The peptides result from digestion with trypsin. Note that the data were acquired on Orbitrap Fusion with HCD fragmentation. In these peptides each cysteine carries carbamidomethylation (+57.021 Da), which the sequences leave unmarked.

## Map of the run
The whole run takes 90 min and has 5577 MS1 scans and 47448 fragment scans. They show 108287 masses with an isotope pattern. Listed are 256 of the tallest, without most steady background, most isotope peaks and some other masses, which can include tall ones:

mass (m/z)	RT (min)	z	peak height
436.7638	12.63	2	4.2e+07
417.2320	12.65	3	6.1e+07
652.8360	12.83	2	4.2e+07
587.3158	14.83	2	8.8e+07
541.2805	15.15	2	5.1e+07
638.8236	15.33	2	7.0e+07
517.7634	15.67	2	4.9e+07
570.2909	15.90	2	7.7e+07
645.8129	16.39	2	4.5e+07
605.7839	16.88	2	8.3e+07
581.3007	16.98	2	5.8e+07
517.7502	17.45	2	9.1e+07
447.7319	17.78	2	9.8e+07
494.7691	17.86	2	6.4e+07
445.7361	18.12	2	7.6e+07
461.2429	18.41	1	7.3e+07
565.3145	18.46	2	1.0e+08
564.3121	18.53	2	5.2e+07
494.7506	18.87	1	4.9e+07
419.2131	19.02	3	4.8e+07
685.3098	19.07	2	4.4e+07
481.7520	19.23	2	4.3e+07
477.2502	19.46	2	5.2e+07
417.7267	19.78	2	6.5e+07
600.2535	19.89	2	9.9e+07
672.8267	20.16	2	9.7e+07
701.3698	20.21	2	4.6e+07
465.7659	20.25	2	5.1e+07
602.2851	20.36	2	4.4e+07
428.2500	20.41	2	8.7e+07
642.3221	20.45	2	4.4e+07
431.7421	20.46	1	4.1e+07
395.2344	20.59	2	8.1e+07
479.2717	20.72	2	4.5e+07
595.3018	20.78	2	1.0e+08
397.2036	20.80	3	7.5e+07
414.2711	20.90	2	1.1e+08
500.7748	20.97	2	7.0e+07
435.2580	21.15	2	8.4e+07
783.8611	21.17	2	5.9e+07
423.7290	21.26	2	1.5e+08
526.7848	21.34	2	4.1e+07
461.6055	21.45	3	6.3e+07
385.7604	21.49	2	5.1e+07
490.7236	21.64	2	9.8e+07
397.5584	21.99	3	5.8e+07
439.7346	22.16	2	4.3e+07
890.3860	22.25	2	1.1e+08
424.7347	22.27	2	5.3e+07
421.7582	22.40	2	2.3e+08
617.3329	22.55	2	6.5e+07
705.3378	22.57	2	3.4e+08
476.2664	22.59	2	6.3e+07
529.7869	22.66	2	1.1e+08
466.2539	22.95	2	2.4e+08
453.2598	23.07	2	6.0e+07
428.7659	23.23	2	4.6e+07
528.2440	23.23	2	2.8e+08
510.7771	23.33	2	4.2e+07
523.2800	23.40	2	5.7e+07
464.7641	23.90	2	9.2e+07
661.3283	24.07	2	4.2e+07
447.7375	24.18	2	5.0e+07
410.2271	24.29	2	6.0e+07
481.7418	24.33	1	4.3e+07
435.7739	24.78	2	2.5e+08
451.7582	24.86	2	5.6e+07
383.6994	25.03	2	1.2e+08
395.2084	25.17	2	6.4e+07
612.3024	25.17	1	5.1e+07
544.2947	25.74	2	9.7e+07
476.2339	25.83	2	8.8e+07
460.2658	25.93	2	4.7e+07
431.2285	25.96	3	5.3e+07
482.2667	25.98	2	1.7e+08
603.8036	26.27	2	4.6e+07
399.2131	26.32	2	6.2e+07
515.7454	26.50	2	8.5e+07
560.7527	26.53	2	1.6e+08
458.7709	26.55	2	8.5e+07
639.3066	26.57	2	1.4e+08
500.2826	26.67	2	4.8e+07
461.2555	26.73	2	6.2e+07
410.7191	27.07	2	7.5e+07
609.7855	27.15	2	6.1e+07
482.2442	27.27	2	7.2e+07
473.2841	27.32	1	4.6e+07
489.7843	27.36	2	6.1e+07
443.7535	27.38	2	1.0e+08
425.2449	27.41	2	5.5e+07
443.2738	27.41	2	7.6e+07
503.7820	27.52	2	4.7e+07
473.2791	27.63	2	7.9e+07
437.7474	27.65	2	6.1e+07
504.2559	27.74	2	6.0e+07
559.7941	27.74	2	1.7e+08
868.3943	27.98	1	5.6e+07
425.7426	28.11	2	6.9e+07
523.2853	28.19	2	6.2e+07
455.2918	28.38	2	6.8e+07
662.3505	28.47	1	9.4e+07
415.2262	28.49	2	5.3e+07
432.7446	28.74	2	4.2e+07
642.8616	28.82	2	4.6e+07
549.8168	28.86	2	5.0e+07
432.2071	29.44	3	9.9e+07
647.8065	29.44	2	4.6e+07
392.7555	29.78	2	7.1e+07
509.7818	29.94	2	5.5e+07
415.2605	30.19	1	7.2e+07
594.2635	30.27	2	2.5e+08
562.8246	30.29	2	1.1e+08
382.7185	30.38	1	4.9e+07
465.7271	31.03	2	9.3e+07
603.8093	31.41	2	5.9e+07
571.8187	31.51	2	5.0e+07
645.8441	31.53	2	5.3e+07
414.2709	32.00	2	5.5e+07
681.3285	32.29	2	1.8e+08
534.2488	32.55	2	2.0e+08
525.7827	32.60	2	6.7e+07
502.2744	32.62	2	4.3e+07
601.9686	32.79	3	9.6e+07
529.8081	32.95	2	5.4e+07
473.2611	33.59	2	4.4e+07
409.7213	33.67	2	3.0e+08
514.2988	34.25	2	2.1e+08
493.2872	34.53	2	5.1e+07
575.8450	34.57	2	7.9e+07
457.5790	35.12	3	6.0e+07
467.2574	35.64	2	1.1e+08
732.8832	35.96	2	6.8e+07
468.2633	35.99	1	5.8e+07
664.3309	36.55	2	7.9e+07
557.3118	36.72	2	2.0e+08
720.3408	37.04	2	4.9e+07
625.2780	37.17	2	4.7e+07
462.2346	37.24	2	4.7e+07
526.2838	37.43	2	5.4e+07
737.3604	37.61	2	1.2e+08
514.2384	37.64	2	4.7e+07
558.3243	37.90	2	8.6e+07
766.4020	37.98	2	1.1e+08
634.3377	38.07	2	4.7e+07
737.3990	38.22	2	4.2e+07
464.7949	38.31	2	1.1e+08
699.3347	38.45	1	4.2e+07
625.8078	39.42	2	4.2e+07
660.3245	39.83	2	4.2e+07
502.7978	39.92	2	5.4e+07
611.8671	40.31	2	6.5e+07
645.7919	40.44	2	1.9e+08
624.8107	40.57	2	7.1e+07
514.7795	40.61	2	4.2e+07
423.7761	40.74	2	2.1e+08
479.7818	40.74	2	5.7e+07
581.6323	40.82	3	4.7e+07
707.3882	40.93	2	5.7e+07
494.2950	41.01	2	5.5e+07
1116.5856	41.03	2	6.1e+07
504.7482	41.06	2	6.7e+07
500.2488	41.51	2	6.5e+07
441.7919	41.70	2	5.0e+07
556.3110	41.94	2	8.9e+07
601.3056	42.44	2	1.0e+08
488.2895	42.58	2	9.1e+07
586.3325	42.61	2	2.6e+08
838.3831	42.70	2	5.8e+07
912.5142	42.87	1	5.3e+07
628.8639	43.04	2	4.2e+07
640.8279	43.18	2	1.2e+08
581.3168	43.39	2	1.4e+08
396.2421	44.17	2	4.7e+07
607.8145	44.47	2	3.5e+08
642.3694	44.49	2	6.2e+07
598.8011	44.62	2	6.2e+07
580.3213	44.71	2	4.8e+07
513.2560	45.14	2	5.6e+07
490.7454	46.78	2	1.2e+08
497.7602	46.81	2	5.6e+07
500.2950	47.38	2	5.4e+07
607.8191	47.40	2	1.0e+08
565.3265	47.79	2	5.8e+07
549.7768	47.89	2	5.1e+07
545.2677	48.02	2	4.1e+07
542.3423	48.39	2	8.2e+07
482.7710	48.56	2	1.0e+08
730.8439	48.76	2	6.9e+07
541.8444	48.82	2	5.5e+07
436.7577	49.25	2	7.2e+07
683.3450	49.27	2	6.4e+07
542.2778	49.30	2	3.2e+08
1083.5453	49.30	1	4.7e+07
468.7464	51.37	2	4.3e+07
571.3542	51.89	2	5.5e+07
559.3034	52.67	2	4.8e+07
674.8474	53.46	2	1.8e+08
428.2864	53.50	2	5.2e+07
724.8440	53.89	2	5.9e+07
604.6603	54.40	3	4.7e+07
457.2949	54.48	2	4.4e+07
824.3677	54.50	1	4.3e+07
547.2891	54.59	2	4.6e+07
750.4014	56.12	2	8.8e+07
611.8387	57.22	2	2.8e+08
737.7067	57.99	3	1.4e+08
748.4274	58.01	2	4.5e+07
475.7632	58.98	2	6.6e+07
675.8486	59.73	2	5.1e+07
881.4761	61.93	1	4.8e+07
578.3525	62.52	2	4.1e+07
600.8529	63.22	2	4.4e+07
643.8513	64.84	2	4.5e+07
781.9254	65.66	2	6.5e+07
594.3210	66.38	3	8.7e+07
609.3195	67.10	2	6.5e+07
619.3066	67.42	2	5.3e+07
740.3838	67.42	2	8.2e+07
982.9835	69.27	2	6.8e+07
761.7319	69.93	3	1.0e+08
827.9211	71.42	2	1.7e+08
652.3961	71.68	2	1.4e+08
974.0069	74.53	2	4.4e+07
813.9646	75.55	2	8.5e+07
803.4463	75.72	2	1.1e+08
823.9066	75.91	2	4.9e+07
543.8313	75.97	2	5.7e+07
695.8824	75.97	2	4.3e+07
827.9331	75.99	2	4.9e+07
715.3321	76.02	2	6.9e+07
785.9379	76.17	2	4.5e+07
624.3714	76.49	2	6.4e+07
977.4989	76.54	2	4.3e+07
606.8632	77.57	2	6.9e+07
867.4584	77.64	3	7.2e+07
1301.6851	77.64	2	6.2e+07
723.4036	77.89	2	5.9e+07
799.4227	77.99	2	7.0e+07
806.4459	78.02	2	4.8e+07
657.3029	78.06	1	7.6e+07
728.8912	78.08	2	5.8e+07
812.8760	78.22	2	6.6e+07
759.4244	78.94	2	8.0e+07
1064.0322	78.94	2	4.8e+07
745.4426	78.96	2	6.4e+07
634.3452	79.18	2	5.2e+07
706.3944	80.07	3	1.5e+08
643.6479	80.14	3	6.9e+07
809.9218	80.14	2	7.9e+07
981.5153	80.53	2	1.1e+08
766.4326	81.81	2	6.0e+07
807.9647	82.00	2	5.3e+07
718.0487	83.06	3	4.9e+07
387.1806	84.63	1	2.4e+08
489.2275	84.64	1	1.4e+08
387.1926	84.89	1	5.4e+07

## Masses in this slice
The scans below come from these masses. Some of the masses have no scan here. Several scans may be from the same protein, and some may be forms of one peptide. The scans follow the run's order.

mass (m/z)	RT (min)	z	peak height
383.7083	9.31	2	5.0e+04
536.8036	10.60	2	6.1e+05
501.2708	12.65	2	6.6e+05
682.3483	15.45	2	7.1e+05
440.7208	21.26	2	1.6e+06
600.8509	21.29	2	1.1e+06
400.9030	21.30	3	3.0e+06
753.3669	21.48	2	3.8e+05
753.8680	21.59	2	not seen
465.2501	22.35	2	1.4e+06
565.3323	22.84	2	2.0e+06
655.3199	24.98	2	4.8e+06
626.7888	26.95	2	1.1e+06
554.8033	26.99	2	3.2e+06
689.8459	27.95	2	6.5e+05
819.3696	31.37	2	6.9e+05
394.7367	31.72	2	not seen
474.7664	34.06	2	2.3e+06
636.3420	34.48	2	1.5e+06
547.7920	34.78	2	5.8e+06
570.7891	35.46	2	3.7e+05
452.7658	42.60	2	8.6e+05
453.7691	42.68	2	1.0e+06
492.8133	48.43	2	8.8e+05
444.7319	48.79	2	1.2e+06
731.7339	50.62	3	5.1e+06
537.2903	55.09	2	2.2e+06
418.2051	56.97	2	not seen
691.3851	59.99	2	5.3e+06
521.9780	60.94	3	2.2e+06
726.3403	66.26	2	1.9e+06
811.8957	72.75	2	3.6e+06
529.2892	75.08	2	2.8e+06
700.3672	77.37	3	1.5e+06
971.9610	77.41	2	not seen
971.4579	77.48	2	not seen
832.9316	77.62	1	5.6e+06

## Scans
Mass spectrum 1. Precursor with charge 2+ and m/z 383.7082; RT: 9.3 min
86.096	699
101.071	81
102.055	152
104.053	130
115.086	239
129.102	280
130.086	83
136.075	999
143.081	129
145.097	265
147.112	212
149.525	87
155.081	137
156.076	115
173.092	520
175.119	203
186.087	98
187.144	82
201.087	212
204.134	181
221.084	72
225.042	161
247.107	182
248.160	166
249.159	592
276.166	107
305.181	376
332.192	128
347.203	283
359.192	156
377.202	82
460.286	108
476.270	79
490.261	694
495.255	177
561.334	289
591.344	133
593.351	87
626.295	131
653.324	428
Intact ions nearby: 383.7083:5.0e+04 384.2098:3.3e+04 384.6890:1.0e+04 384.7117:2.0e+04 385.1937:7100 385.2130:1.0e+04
Assignments: y1 +K at 147.112, y2 +G at 204.134, y3 +T at 305.181, y5 +GQ at 490.261, y6 +Y at 653.324, y1-H2O at 129.102, y1-NH3 at 130.086, a2 at 249.159, internal-GQ at 186.087, immonium L/I at 86.096, immonium Q at 101.071, immonium Y at 136.075
Putative IDs:
1. LYGQTGK 0.99

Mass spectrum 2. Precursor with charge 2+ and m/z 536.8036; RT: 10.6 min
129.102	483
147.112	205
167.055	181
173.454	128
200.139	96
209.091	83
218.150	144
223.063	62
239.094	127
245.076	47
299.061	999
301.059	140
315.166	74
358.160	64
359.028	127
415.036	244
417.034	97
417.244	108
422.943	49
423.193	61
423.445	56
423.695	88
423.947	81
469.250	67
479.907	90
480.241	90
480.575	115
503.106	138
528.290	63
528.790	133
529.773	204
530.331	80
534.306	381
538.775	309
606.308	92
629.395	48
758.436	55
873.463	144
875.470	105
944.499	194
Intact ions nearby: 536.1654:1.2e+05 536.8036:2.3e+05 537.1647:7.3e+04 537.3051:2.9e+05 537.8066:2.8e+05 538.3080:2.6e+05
Assignments: y1 +K at 147.112, y2 +A at 218.150, y4 +AQ at 417.244, y5 +I at 530.331, y6 +V at 629.395, y8 +ED at 873.463, y9 +A at 944.499, b2 +KA at 200.139, y1-H2O at 129.102, precursor-NH3++ at 528.290
Putative IDs:
1. KAEDVIAQAK 0.95

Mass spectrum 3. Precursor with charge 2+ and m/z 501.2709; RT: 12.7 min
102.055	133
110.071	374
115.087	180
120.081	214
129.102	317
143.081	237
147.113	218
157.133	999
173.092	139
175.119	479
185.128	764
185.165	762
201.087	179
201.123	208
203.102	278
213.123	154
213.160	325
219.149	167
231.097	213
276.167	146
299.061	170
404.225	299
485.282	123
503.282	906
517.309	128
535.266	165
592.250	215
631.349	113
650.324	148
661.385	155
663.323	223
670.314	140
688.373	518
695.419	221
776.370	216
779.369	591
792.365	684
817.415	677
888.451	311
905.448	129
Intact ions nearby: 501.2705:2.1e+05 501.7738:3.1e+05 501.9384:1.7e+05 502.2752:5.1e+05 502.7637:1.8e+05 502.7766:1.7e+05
Assignments: y1 +R at 175.119, y2 +T at 276.167, y3 +Q at 404.225, y4 +I at 517.309, y5 +N at 631.349, y6 +G at 688.373, y7 +E at 817.415, y8 +A at 888.451, b2 +LA at 185.128, a2 at 157.133, immonium E at 102.055
Putative IDs:
1. LAEGNIQTR 0.99

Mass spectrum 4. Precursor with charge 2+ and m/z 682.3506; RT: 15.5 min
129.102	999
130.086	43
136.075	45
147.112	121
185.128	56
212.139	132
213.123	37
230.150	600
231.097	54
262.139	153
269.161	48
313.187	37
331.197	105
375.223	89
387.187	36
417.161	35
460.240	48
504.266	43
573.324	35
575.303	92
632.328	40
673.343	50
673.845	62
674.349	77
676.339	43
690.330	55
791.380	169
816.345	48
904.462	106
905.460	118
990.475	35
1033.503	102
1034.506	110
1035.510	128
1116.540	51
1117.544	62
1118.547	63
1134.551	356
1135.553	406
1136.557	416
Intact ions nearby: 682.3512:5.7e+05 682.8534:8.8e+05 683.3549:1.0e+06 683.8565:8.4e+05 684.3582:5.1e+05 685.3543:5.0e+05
Assignments: y1 +K at 147.112, y2 +D at 262.139, y3 +I at 375.223, y4 +E at 504.266, y5 +A at 575.303, y6 +D at 690.330, y7 +T at 791.380, y8 +I at 904.462, y9 +E at 1033.503, y10 +T at 1134.551, b2 +TK at 230.150, b3 +T at 331.197, b4 +E at 460.240, b5 +I at 573.324, y1-H2O at 129.102, y1-NH3 at 130.086, y7-H2O++ at 387.187, y10-H2O at 1116.540, b2-H2O at 212.139, b2-NH3 at 213.123, b3-H2O at 313.187, precursor-H2O++ at 673.343, internal-TE at 231.097, internal-TDAE at 417.161, precursor-H2O++ iso1 at 673.845, precursor-H2O++ iso2 at 674.349, y8 iso1 at 905.460, y9 iso1 at 1034.506, y9 iso2 at 1035.510, y10-H2O iso1 at 1117.544, y10-H2O iso2 at 1118.547, y10 iso1 at 1135.553, y10 iso2 at 1136.557
Putative IDs:
1. TKTEITDAEIDK 0.99

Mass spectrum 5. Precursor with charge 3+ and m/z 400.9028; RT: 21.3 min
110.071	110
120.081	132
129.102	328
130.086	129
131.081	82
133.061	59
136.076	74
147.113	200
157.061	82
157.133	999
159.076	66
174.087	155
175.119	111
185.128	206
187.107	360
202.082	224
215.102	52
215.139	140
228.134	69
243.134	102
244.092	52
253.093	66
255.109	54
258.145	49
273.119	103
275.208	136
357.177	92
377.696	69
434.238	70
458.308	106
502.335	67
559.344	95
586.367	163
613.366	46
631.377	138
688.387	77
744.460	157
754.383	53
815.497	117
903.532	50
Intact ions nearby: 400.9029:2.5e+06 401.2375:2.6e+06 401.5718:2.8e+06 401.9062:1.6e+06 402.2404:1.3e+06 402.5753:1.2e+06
Assignments: y1 +K at 147.113, y2 +K at 275.208, y4 +NI at 502.335, y5 +E at 631.377, y6 +L at 744.460, y7 +A at 815.497, b2 +AL at 185.128, y1-H2O at 129.102, y1-NH3 at 130.086, y5-H2O at 613.366, a2 at 157.133, internal-SA-CO at 131.081, internal-SA at 159.076, internal-NS-CO at 174.087, internal-NS at 202.082, internal-LE-CO at 215.139, internal-LN at 228.134, internal-LE at 243.134, internal-EN at 244.092, internal-NSA-H2O at 255.109, internal-NSA at 273.119, internal-LEN at 357.177
Putative IDs:
1. ALNSALENIKK 0.99

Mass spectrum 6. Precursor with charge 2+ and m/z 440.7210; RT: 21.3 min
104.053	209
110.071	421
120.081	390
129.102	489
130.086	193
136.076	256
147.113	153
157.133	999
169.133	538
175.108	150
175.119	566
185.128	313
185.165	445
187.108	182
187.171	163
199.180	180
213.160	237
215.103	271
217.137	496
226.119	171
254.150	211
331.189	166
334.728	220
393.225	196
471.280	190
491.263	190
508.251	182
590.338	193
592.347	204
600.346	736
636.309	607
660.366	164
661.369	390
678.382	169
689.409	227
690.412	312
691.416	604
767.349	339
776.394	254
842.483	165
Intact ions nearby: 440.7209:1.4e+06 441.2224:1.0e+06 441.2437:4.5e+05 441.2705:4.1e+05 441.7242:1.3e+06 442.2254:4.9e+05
Assignments: y1 +R at 175.119, y3 +AF at 393.225, y4 +D at 508.251, y5 +Q at 636.309, y6 +M at 767.349, a2 at 217.137, immonium M at 104.053, immonium F at 120.081
Putative IDs:
1. IMQDAFR 0.99

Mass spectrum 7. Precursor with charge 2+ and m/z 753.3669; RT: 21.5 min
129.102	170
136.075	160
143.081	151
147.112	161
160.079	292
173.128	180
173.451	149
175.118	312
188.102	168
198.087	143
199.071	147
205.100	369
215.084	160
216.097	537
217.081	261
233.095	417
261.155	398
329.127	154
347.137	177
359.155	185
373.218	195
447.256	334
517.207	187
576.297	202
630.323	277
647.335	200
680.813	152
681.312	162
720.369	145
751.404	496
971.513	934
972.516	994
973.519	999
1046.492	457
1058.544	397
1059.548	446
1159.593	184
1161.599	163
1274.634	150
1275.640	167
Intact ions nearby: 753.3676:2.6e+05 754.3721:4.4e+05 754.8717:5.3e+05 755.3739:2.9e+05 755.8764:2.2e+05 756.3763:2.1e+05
Assignments: y1 +K at 147.112, y2 +N at 261.155, y4 +SV at 447.256, y5 +E at 576.297, y6 +A at 647.335, y9 +PNL at 971.513, y10 +S at 1058.544, y11 +T at 1159.593, b2 +MT at 233.095, b3 +N at 347.137, y1-H2O at 129.102, b2-H2O at 215.084, b3-H2O at 329.127, b5-H2O at 517.207, a2 at 205.100, y9 iso1 at 972.516, y9 iso2 at 973.519, y10 iso1 at 1059.548
Putative IDs:
1. MTNTSPNLAESVNK 0.99

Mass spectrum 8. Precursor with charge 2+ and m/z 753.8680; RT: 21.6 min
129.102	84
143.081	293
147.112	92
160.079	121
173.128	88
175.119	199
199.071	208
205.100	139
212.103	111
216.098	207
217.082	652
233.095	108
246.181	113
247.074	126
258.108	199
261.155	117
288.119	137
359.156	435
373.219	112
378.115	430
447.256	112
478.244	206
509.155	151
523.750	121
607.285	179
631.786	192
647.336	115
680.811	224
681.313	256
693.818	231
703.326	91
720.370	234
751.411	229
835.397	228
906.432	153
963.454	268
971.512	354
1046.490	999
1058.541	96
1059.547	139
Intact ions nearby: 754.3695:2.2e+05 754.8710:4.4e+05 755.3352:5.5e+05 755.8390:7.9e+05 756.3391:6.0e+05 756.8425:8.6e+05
Assignments: y1 +K at 147.112, y2 +N at 261.155, y4 +SV at 447.256, y6 +AE at 647.336, y9 +PNL at 971.512, y10 +S at 1058.541, b2 +MT at 233.095, y1-H2O at 129.102, a2 at 205.100, y10 iso1 at 1059.547
Putative IDs:
1. MTNTSPNLAESVNK via the M+1 peak 0.90

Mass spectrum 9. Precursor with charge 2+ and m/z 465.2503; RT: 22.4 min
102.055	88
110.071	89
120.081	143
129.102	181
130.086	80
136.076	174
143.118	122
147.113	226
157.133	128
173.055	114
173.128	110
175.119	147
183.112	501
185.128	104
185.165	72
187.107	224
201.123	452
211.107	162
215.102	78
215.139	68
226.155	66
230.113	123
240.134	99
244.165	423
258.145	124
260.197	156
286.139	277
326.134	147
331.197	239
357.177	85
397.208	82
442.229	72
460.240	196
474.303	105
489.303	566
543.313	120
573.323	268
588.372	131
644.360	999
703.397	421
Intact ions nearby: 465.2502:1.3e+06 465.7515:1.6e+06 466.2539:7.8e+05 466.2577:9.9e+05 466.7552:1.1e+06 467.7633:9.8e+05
Assignments: y1 +K at 147.113, y2 +P at 244.165, y3 +S at 331.197, y4 +E at 460.240, y5 +I at 573.323, y6 +A at 644.360, b2 +DG at 173.055, b3 +I at 286.139, b4 +A at 357.177, y1-H2O at 129.102, y1-NH3 at 130.086, y2-H2O at 226.155, y4-H2O at 442.229, a3 at 258.145, immonium E at 102.055
Putative IDs:
1. DGIAIESPK 0.99

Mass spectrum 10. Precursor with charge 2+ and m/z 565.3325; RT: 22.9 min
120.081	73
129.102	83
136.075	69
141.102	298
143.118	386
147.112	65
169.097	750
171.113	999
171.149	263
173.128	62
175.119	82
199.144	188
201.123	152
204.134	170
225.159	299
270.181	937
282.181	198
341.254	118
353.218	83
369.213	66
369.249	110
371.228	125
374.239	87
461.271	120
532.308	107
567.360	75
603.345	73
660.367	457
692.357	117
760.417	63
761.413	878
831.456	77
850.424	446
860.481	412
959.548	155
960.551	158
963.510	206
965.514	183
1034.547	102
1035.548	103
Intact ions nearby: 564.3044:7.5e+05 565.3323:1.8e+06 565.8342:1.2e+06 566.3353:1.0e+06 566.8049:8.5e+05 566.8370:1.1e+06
Assignments: y1 +K at 147.112, y2 +G at 204.134, y4 +GI at 374.239, y5 +S at 461.271, y6 +A at 532.308, y7 +A at 603.345, y8 +G at 660.367, y9 +T at 761.413, y10 +V at 860.481, y11 +V at 959.548, b2 +VA at 171.113, b3 +V at 270.181, b4 +V at 369.249, y1-H2O at 129.102, a2 at 143.118, a4 at 341.254, internal-VV-CO at 171.149, internal-VT-CO at 173.128, internal-VV at 199.144, internal-VT at 201.123, internal-AVVT at 371.228, y11 iso1 at 960.551
Putative IDs:
1. VAVVTGAASGIGK 0.99

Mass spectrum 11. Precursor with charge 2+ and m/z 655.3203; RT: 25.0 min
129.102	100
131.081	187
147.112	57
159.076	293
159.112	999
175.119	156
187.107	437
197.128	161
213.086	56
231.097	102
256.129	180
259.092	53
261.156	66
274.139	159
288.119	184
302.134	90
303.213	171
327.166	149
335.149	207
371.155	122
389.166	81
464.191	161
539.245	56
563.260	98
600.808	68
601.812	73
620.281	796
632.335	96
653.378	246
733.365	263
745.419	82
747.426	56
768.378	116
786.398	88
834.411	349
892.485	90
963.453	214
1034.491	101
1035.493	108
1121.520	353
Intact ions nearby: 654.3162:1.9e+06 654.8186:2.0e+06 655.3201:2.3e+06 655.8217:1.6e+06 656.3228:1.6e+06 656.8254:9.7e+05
Assignments: y1 +R at 175.119, y2 +K at 303.213, y5 +VDD at 632.335, y6 +L at 745.419, y7 +F at 892.485, b2 +SA at 159.076, b3 +E at 288.119, a2 at 131.081
Putative IDs:
1. SAEEFLVDDKR via the M+1 peak 0.90

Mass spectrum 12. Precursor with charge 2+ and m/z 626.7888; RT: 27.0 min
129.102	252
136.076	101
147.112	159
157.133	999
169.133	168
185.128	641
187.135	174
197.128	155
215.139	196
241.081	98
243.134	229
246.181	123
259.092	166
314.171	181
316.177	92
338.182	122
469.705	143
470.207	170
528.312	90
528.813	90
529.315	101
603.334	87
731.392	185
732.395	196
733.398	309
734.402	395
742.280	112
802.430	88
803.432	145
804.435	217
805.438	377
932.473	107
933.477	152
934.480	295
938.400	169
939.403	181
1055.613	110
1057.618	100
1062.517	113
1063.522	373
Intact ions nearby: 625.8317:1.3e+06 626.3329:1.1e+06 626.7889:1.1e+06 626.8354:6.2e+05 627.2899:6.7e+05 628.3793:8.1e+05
Assignments: y2 +YR at 338.182, y5 +ECD at 742.280, y7 +PV at 938.400, y7++ at 469.705, b2 +EL at 243.134, b3 +A at 314.171, a2 at 215.139, immonium Y at 136.076, y7++ iso1 at 470.207, y7 iso1 at 939.403
Putative IDs:
1. ELAPVECDYR via the M+1 peak 0.50

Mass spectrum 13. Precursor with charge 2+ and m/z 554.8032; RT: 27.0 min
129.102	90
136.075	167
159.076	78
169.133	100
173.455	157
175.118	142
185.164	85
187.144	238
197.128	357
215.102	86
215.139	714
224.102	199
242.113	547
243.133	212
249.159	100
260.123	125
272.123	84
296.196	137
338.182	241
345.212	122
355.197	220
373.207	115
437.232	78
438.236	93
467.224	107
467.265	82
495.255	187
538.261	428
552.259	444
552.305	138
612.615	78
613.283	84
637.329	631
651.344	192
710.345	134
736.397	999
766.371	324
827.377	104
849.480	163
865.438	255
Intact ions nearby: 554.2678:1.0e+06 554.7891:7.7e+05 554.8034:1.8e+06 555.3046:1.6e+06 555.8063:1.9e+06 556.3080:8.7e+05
Assignments: y1 +R at 175.118, y2 +Y at 338.182, y3 +E at 467.224, y4 +A at 538.261, y5 +V at 637.329, y6 +V at 736.397, y7 +I at 849.480, b2 +AS at 159.076, b3 +T at 260.123, b4 +I at 373.207, b3-H2O at 242.113, b4-H2O at 355.197, a4 at 345.212, internal-TI-CO at 187.144, internal-TI-H2O at 197.128, internal-TI at 215.139, immonium Y at 136.075
Putative IDs:
1. ASTIVVAEYR 0.99
Probable second peptide in the scan: EIVDGVANYK (2+), giving b2 at 243.133, y4 at 495.255, y6 at 651.344, y7 at 766.371, y8 at 865.438

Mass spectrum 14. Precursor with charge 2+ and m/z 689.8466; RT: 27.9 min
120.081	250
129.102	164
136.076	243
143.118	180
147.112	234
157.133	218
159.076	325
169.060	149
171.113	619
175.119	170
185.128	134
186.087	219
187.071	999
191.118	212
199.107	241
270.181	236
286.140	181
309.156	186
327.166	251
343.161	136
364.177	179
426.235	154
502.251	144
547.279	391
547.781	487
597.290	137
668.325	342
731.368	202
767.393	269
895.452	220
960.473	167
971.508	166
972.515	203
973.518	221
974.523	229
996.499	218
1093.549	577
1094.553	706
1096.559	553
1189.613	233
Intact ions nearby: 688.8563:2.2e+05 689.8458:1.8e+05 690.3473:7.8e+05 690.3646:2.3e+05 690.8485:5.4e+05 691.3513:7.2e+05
Assignments: y1 +K at 147.112, y5 at 597.290, y6 +A at 668.325, y7 +V at 767.393, y8 +Q at 895.452, y9 +T at 996.499, y10 +P at 1093.549, y10++ at 547.279, b2 +GE at 187.071, b3 +V at 286.140, y1-H2O at 129.102, b2-H2O at 169.060, a2 at 159.076, internal-PTQ-H2O at 309.156, internal-PTQ at 327.166, internal-VPTQ at 426.235, immonium Y at 136.076, y10++ iso1 at 547.781, y10 iso1 at 1094.553
Putative IDs:
1. GEVPTQVAASYEK 0.99

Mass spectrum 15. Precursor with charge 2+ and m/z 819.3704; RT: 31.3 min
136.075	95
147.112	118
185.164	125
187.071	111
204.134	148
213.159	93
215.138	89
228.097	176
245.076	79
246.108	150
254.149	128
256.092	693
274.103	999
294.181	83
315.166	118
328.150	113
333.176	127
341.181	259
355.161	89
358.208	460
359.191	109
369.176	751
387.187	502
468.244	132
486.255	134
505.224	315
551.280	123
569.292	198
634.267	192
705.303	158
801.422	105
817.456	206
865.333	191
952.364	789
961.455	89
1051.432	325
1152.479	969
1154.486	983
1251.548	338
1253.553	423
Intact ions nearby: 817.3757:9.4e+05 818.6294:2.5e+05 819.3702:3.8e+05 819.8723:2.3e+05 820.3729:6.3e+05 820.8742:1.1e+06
Assignments: y1 +K at 147.112, y2 +G at 204.134, y3 +E at 333.176, y5 +GD at 505.224, y6 +E at 634.267, y7 +A at 705.303, y8 +C at 865.333, y9 +S at 952.364, y10 +V at 1051.432, y11 +T at 1152.479, y12 +V at 1251.548, b3 +DGT at 274.103, b4 +L at 387.187, b5 +V at 486.255, y3-H2O at 315.166, b3-H2O at 256.092, b4-H2O at 369.176, b5-H2O at 468.244, b6-H2O at 569.292, a3 at 246.108, a4 at 359.191, internal-LV-CO at 185.164, internal-EG at 187.071, internal-LV at 213.159, internal-TL at 215.138, internal-DE at 245.076
Putative IDs:
1. DGTLVTVSCAEGDEGK 0.99

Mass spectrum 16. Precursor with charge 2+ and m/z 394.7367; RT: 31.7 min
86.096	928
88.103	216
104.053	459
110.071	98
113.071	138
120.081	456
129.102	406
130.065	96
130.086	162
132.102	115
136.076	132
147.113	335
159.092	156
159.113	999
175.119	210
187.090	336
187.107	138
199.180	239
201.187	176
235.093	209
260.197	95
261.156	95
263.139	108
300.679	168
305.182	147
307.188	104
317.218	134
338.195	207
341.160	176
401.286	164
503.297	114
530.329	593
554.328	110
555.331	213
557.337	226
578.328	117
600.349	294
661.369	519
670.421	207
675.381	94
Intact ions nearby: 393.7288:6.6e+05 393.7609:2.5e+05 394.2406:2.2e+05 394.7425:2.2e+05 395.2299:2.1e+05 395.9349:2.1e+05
Assignments: y1 +K at 147.113, y3 +GG at 261.156, y6 +GFI at 578.328, y7 +P at 675.381, y7++ at 338.195, y1-H2O at 129.102, y1-NH3 at 130.086, y2-NH3 at 187.107, immonium L/I at 86.096, immonium F at 120.081
Putative IDs:
1. LPGFIGGK 0.95

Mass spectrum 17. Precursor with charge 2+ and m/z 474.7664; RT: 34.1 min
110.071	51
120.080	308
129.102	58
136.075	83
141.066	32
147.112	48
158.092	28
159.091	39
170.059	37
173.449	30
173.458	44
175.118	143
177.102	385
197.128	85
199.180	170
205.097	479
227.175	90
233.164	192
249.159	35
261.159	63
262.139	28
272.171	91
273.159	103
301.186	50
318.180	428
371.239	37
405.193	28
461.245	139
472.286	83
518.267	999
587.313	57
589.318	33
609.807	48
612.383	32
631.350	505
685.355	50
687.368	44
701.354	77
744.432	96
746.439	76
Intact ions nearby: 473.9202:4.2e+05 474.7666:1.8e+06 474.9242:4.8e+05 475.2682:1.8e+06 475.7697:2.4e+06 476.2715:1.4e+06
Assignments: y1 +R at 175.118, y5 at 461.245, y6 +G at 518.267, y7 +L at 631.350, y8 +L at 744.432, b2 +GF at 205.097, b3 +L at 318.180, y1-NH3 at 158.092, a2 at 177.102, internal-LL-CO at 199.180, internal-LL at 227.175, internal-FL-CO at 233.164, internal-FL at 261.159, immonium F at 120.080
Putative IDs:
1. GFLLGGTAGR 0.99

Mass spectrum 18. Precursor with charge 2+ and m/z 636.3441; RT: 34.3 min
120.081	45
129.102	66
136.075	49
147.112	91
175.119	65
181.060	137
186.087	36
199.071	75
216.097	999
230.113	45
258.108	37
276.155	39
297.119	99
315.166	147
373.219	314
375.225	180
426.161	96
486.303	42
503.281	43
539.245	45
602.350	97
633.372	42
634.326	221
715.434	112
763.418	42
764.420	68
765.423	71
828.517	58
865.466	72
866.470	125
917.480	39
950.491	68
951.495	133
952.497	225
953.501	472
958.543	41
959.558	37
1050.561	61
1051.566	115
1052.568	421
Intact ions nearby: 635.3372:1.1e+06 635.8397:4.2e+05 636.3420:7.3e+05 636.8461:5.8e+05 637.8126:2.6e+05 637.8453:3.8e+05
Assignments: y1 +K at 147.112, y2 +E at 276.155, y3 +V at 375.225, y4 +Q at 503.281, y5 +V at 602.350, y6 +I at 715.434, y7 +L at 828.517, y1-H2O at 129.102, b3-H2O at 297.119, b4-H2O at 426.161, b5-H2O at 539.245
Putative IDs:
1. EGQELIVQVEK 0.99

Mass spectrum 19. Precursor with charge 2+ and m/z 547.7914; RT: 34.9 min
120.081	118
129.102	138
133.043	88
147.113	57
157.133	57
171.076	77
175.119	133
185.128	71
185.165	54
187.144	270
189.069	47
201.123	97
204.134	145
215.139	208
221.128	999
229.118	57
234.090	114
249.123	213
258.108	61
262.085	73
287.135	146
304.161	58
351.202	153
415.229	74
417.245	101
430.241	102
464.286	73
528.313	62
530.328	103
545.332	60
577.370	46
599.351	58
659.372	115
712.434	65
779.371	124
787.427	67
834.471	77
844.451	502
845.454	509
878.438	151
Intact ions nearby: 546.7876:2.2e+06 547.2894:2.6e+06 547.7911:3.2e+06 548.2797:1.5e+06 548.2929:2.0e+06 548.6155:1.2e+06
Assignments: y1 +R at 175.119, y2 +E at 304.161, y3 +I at 417.245, y4 +I at 530.328, y5 +E at 659.372, y6 +Q at 787.427, y7 +G at 844.451, b2 +TF at 249.123, y2-NH3 at 287.135, a2 at 221.128, internal-QE at 258.108, immonium F at 120.081, y7 iso1 at 845.454
Putative IDs:
1. TFGQEIIER via the M+2 peak 0.99

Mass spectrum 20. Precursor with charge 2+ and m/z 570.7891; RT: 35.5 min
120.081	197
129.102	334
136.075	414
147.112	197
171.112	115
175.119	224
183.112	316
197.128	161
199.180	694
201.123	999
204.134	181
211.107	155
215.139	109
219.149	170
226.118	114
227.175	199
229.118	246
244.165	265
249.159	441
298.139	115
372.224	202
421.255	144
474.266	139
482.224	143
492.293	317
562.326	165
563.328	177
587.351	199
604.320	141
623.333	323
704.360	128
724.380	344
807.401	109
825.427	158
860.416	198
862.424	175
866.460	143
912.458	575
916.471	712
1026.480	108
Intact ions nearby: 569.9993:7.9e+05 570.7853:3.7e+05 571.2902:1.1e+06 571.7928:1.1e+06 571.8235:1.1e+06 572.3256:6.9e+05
Assignments: y1 +R at 175.119, y3 +FV at 421.255, y4 +A at 492.293, y5 +M at 623.333, y6 +T at 724.380, y7 +T at 825.427, y8 +S at 912.458, b2 +EV at 229.118, b2-H2O at 211.107, b3-H2O at 298.139, a2 at 201.123, immonium F at 120.081
Putative IDs:
1. EVSTTMAFVR 0.99

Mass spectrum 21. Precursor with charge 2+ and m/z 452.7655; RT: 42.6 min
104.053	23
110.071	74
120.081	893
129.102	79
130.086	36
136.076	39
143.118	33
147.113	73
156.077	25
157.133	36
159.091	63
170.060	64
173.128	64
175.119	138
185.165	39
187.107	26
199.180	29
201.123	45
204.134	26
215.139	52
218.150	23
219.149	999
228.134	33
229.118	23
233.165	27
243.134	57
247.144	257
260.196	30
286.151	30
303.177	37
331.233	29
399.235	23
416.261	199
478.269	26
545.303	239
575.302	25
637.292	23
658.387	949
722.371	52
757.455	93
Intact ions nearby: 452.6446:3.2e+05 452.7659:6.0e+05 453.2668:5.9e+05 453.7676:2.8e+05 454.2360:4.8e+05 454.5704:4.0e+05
Assignments: y1 +R at 175.119, y2 +Q at 303.177, y3 +L at 416.261, y4 +E at 545.303, y5 +L at 658.387, y6 +V at 757.455, b2 +FV at 247.144, y2-NH3 at 286.151, y3-NH3 at 399.235, a2 at 219.149, internal-LE-CO at 215.139, internal-LE at 243.134, immonium F at 120.081
Putative IDs:
1. FVLELQR 0.99

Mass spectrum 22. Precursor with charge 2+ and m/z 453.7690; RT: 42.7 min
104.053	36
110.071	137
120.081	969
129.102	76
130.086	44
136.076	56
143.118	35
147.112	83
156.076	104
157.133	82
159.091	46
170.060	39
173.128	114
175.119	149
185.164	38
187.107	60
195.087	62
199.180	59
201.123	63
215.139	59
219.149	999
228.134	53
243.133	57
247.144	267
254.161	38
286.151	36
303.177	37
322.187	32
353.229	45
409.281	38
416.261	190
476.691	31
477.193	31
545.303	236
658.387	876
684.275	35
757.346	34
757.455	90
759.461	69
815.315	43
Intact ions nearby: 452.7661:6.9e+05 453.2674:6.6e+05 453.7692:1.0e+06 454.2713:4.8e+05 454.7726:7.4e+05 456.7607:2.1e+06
Assignments: y1 +R at 175.119, y2 +Q at 303.177, y3 +L at 416.261, y4 +E at 545.303, y5 +L at 658.387, y6 +V at 757.455, b2 +FV at 247.144, y2-NH3 at 286.151, a2 at 219.149, internal-LE-CO at 215.139, internal-LE at 243.133, immonium F at 120.081
Putative IDs:
1. FVLELQR via the M+2 peak 0.99

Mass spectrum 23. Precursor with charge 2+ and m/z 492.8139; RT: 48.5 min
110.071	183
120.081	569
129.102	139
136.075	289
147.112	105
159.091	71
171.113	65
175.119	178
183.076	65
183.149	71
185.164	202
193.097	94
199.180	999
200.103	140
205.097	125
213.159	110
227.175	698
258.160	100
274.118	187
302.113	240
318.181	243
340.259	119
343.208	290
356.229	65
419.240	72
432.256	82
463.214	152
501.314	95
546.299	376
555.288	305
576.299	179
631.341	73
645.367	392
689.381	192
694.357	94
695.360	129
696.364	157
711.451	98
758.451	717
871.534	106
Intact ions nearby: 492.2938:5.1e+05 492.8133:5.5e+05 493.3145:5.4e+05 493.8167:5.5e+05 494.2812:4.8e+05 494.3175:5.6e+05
Assignments: y1 +R at 175.119, y4 +LSG at 432.256, y5 +N at 546.299, y6 +V at 645.367, y7 +L at 758.451, y8 +L at 871.534, b2 +IL at 227.175, b3 +L at 340.259, a2 at 199.180, internal-LV-CO at 185.164, internal-LV at 213.159
Putative IDs:
1. ILLVNLSGR 0.99

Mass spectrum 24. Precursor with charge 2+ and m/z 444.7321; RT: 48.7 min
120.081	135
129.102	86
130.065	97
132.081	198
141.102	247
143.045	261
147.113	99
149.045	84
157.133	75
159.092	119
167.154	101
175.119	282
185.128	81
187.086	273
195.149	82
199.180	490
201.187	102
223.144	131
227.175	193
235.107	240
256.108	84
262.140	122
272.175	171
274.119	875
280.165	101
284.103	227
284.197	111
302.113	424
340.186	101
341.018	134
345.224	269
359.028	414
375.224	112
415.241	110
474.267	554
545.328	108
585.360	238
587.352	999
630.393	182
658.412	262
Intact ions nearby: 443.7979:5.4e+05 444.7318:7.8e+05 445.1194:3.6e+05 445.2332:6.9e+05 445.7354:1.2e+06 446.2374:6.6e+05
Assignments: y1 +R at 175.119, y3 +AV at 345.224, y4 +E at 474.267, y5 +L at 587.352, b2 +DW at 302.113, b2-H2O at 284.103, a2 at 274.119, immonium W at 159.092
Putative IDs:
1. DWLEAVR 0.95

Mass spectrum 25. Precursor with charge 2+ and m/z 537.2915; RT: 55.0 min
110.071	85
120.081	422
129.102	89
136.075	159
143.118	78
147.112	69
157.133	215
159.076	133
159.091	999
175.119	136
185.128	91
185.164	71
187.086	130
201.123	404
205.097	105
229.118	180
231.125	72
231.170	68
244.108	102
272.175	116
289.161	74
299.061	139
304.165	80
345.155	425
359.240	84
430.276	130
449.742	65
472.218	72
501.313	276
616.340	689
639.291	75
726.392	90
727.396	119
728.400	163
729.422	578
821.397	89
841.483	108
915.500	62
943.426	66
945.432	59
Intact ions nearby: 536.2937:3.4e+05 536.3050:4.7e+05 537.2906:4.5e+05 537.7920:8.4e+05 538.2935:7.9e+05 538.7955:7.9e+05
Assignments: y1 +R at 175.119, y3 +AL at 359.240, y4 +A at 430.276, y5 +A at 501.313, y6 +D at 616.340, y7 +L at 729.422, y8 +W at 915.500, b2 +TG at 159.076, b3 +W at 345.155, y8-NH3++ at 449.742, internal-AL-CO at 157.133, internal-AL at 185.128, internal-LD-CO at 201.123, internal-LD at 229.118, internal-GW at 244.108, internal-GWLD at 472.218, immonium W at 159.091
Putative IDs:
1. TGWLDAAALR 0.99

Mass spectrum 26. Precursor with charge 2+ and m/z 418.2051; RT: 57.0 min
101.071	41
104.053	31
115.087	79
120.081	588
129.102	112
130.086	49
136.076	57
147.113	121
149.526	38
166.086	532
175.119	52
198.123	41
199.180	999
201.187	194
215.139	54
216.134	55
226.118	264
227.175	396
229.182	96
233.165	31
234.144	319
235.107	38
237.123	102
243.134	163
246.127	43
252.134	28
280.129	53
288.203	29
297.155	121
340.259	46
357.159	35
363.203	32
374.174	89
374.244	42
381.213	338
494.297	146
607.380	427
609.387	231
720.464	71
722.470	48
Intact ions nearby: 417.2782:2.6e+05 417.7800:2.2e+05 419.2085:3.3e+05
Assignments: y1 +F at 166.086, y2 +A at 237.123, b2 +IE at 243.134, b3 +M at 374.174, a2 at 215.139, internal-PQA at 297.155, internal-MPQ at 357.159, immonium Q at 101.071, immonium M at 104.053, immonium F at 120.081
Putative IDs:
1. IEMPQAF 0.95

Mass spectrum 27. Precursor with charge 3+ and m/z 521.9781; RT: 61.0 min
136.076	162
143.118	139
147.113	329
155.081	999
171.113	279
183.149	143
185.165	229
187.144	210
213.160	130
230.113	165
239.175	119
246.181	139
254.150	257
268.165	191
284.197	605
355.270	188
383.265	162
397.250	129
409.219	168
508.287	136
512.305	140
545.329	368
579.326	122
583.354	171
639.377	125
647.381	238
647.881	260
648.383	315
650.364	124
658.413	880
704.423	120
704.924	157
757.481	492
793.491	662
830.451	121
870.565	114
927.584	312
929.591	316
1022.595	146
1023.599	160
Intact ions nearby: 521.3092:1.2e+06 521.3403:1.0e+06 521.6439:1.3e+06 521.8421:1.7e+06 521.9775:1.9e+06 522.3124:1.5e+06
Assignments: y1 +K at 147.113, y2 +V at 246.181, y9 at 1023.599, y9++ at 512.305, y12++ +GTL at 647.881, y13++ +L at 704.423, b2 +GP at 155.081, b3 +L at 268.165, b13-NH3++ at 650.364, y12++ iso1 at 648.383, y13++ iso1 at 704.924
Putative IDs:
1. GPLGTLTQAIHNLVK via the M+2 peak 0.35

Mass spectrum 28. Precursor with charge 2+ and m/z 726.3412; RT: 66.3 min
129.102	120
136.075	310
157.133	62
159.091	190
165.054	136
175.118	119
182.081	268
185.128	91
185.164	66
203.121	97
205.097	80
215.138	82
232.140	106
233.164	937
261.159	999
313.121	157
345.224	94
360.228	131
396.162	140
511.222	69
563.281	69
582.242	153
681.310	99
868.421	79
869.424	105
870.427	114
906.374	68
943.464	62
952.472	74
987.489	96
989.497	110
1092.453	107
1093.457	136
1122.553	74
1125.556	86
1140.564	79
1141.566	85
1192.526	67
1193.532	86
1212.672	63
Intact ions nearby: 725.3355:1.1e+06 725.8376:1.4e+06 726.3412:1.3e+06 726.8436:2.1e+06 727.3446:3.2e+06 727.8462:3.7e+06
Assignments: y1 +Y at 182.081, y2 +M at 313.121, y4 +PT at 511.222, y8 at 906.374, y9 +W at 1092.453, b2 +LF at 261.159, b3 +V at 360.228, y3-H2O at 396.162, a2 at 233.164, immonium Y at 136.075, immonium W at 159.091, y9 iso1 at 1093.457
Putative IDs:
1. LFVWGNHSPTMY 0.99

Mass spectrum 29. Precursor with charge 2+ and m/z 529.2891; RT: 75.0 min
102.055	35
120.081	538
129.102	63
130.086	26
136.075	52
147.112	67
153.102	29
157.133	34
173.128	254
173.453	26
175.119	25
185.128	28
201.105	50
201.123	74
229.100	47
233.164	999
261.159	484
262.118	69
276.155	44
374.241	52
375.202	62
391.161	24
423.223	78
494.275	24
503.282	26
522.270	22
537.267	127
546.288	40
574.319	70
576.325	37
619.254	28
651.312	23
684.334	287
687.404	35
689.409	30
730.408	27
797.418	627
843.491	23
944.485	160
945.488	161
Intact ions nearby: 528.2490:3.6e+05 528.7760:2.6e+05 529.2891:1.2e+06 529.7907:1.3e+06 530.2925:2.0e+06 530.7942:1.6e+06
Assignments: y1 +K at 147.112, y2 +E at 276.155, y3 +F at 423.223, y4 +N at 537.267, y5 +F at 684.334, y6 +L at 797.418, y7 +F at 944.485, b2 +LF at 261.159, b3 +L at 374.241, y1-H2O at 129.102, y1-NH3 at 130.086, a2 at 233.164, internal-FN at 262.118, internal-LFN at 375.202, internal-NFE at 391.161, internal-FLFN at 522.270, immonium E at 102.055, immonium F at 120.081, y7 iso1 at 945.488
Putative IDs:
1. LFLFNFEK 0.99

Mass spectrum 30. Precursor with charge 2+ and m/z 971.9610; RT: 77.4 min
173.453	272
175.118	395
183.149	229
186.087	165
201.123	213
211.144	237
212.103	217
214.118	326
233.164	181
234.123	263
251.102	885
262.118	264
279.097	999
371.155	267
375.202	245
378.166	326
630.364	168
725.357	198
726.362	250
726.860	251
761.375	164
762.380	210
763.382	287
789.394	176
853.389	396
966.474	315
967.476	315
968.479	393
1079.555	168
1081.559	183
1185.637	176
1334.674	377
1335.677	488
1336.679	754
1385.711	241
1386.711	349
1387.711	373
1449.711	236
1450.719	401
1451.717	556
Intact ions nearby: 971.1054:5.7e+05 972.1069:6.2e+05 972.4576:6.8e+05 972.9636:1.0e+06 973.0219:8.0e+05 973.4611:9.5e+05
Assignments: y1 +R at 175.118, y7 at 853.389, y8 +L at 966.474, y9 +I at 1079.555, y13 at 1449.711, y13++ at 725.357, b2 +DY at 279.097, b3 +V at 378.166, y7-CH4SO at 789.394, y13-CH4SO at 1385.711, a2 at 251.102, internal-PGSE at 371.155, y8 iso1 at 967.476, y8 iso2 at 968.479, y13-CH4SO iso1 at 1386.711, y13-CH4SO iso2 at 1387.711, y13 iso1 at 1450.719, y13 iso2 at 1451.717
Putative IDs:
1. DYVNPGSEILSAEM(+15.99)MLR via the M+2 peak 0.60
2. DYVNPGSEILSAEMM(+15.99)LR via the M+2 peak 0.30

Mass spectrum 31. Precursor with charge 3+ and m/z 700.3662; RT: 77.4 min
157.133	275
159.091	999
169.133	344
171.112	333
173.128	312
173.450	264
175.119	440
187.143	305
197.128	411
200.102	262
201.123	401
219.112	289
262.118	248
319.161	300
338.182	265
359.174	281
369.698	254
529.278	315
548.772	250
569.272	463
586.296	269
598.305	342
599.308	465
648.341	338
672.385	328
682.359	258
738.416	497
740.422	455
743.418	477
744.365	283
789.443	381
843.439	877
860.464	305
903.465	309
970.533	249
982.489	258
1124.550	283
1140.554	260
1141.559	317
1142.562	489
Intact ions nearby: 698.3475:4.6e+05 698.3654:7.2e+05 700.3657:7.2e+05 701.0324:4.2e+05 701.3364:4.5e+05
Assignments: y6 at 738.416, y8 +DE at 982.489, y10 +GT at 1140.554, b7 at 744.365, b8 +V at 843.439, y10 iso1 at 1141.559, y10 iso2 at 1142.562
Putative IDs:
1. KGELVCGVLGTDEPFSFLK via the M+3 peak 0.90

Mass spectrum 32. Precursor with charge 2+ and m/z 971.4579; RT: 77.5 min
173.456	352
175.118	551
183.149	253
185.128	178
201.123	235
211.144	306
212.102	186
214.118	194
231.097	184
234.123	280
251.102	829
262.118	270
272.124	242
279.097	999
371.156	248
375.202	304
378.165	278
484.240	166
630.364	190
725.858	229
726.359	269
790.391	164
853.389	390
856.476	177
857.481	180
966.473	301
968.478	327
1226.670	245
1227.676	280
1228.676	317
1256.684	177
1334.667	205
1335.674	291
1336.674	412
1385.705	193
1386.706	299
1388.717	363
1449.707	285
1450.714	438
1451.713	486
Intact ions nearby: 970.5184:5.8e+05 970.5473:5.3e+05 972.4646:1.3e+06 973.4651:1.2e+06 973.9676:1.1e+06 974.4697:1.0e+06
Assignments: y1 +R at 175.118, y7 at 853.389, y8 +L at 966.473, y13 at 1449.707, b2 +DY at 279.097, b3 +V at 378.165, y13-CH4SO at 1385.705, a2 at 251.102, internal-PGSE at 371.156, internal-PGSEI at 484.240, y13-CH4SO iso1 at 1386.706, y13 iso1 at 1450.714, y13 iso2 at 1451.713
Putative IDs:
1. DYVNPGSEILSAEM(+15.99)MLR via the M+1 peak 0.55
2. DYVNPGSEILSAEMM(+15.99)LR via the M+1 peak 0.30

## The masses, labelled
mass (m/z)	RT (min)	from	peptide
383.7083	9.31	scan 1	LYGQTGK
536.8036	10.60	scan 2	KAEDVIAQAK
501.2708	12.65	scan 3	LAEGNIQTR
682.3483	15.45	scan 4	TKTEITDAEIDK
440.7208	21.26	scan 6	IMQDAFR
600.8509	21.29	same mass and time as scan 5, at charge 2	ALNSALENIKK
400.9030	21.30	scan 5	ALNSALENIKK
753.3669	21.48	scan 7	MTNTSPNLAESVNK
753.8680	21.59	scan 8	MTNTSPNLAESVNK via the M+1 peak
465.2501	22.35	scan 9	DGIAIESPK
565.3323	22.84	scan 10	VAVVTGAASGIGK
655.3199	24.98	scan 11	SAEEFLVDDKR via the M+1 peak
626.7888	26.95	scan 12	ELAPVECDYR via the M+1 peak (uncertain)
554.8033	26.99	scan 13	ASTIVVAEYR
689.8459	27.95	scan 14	GEVPTQVAASYEK
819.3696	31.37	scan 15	DGTLVTVSCAEGDEGK
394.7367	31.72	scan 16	LPGFIGGK
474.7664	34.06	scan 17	GFLLGGTAGR
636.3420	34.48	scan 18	EGQELIVQVEK
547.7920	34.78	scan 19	TFGQEIIER via the M+2 peak
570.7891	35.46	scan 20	EVSTTMAFVR
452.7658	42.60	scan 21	FVLELQR
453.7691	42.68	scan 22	FVLELQR via the M+2 peak
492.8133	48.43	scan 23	ILLVNLSGR
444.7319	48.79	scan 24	DWLEAVR
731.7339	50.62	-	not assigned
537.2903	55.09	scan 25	TGWLDAAALR
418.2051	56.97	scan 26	IEMPQAF
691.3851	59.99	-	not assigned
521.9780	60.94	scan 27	GPLGTLTQAIHNLVK via the M+2 peak (only a guess)
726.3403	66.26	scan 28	LFVWGNHSPTMY
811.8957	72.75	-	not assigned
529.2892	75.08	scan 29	LFLFNFEK
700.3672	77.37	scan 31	KGELVCGVLGTDEPFSFLK via the M+3 peak
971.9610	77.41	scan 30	DYVNPGSEILSAEM(+15.99)MLR via the M+2 peak (site uncertain)
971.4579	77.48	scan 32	DYVNPGSEILSAEM(+15.99)MLR via the M+1 peak (site uncertain)
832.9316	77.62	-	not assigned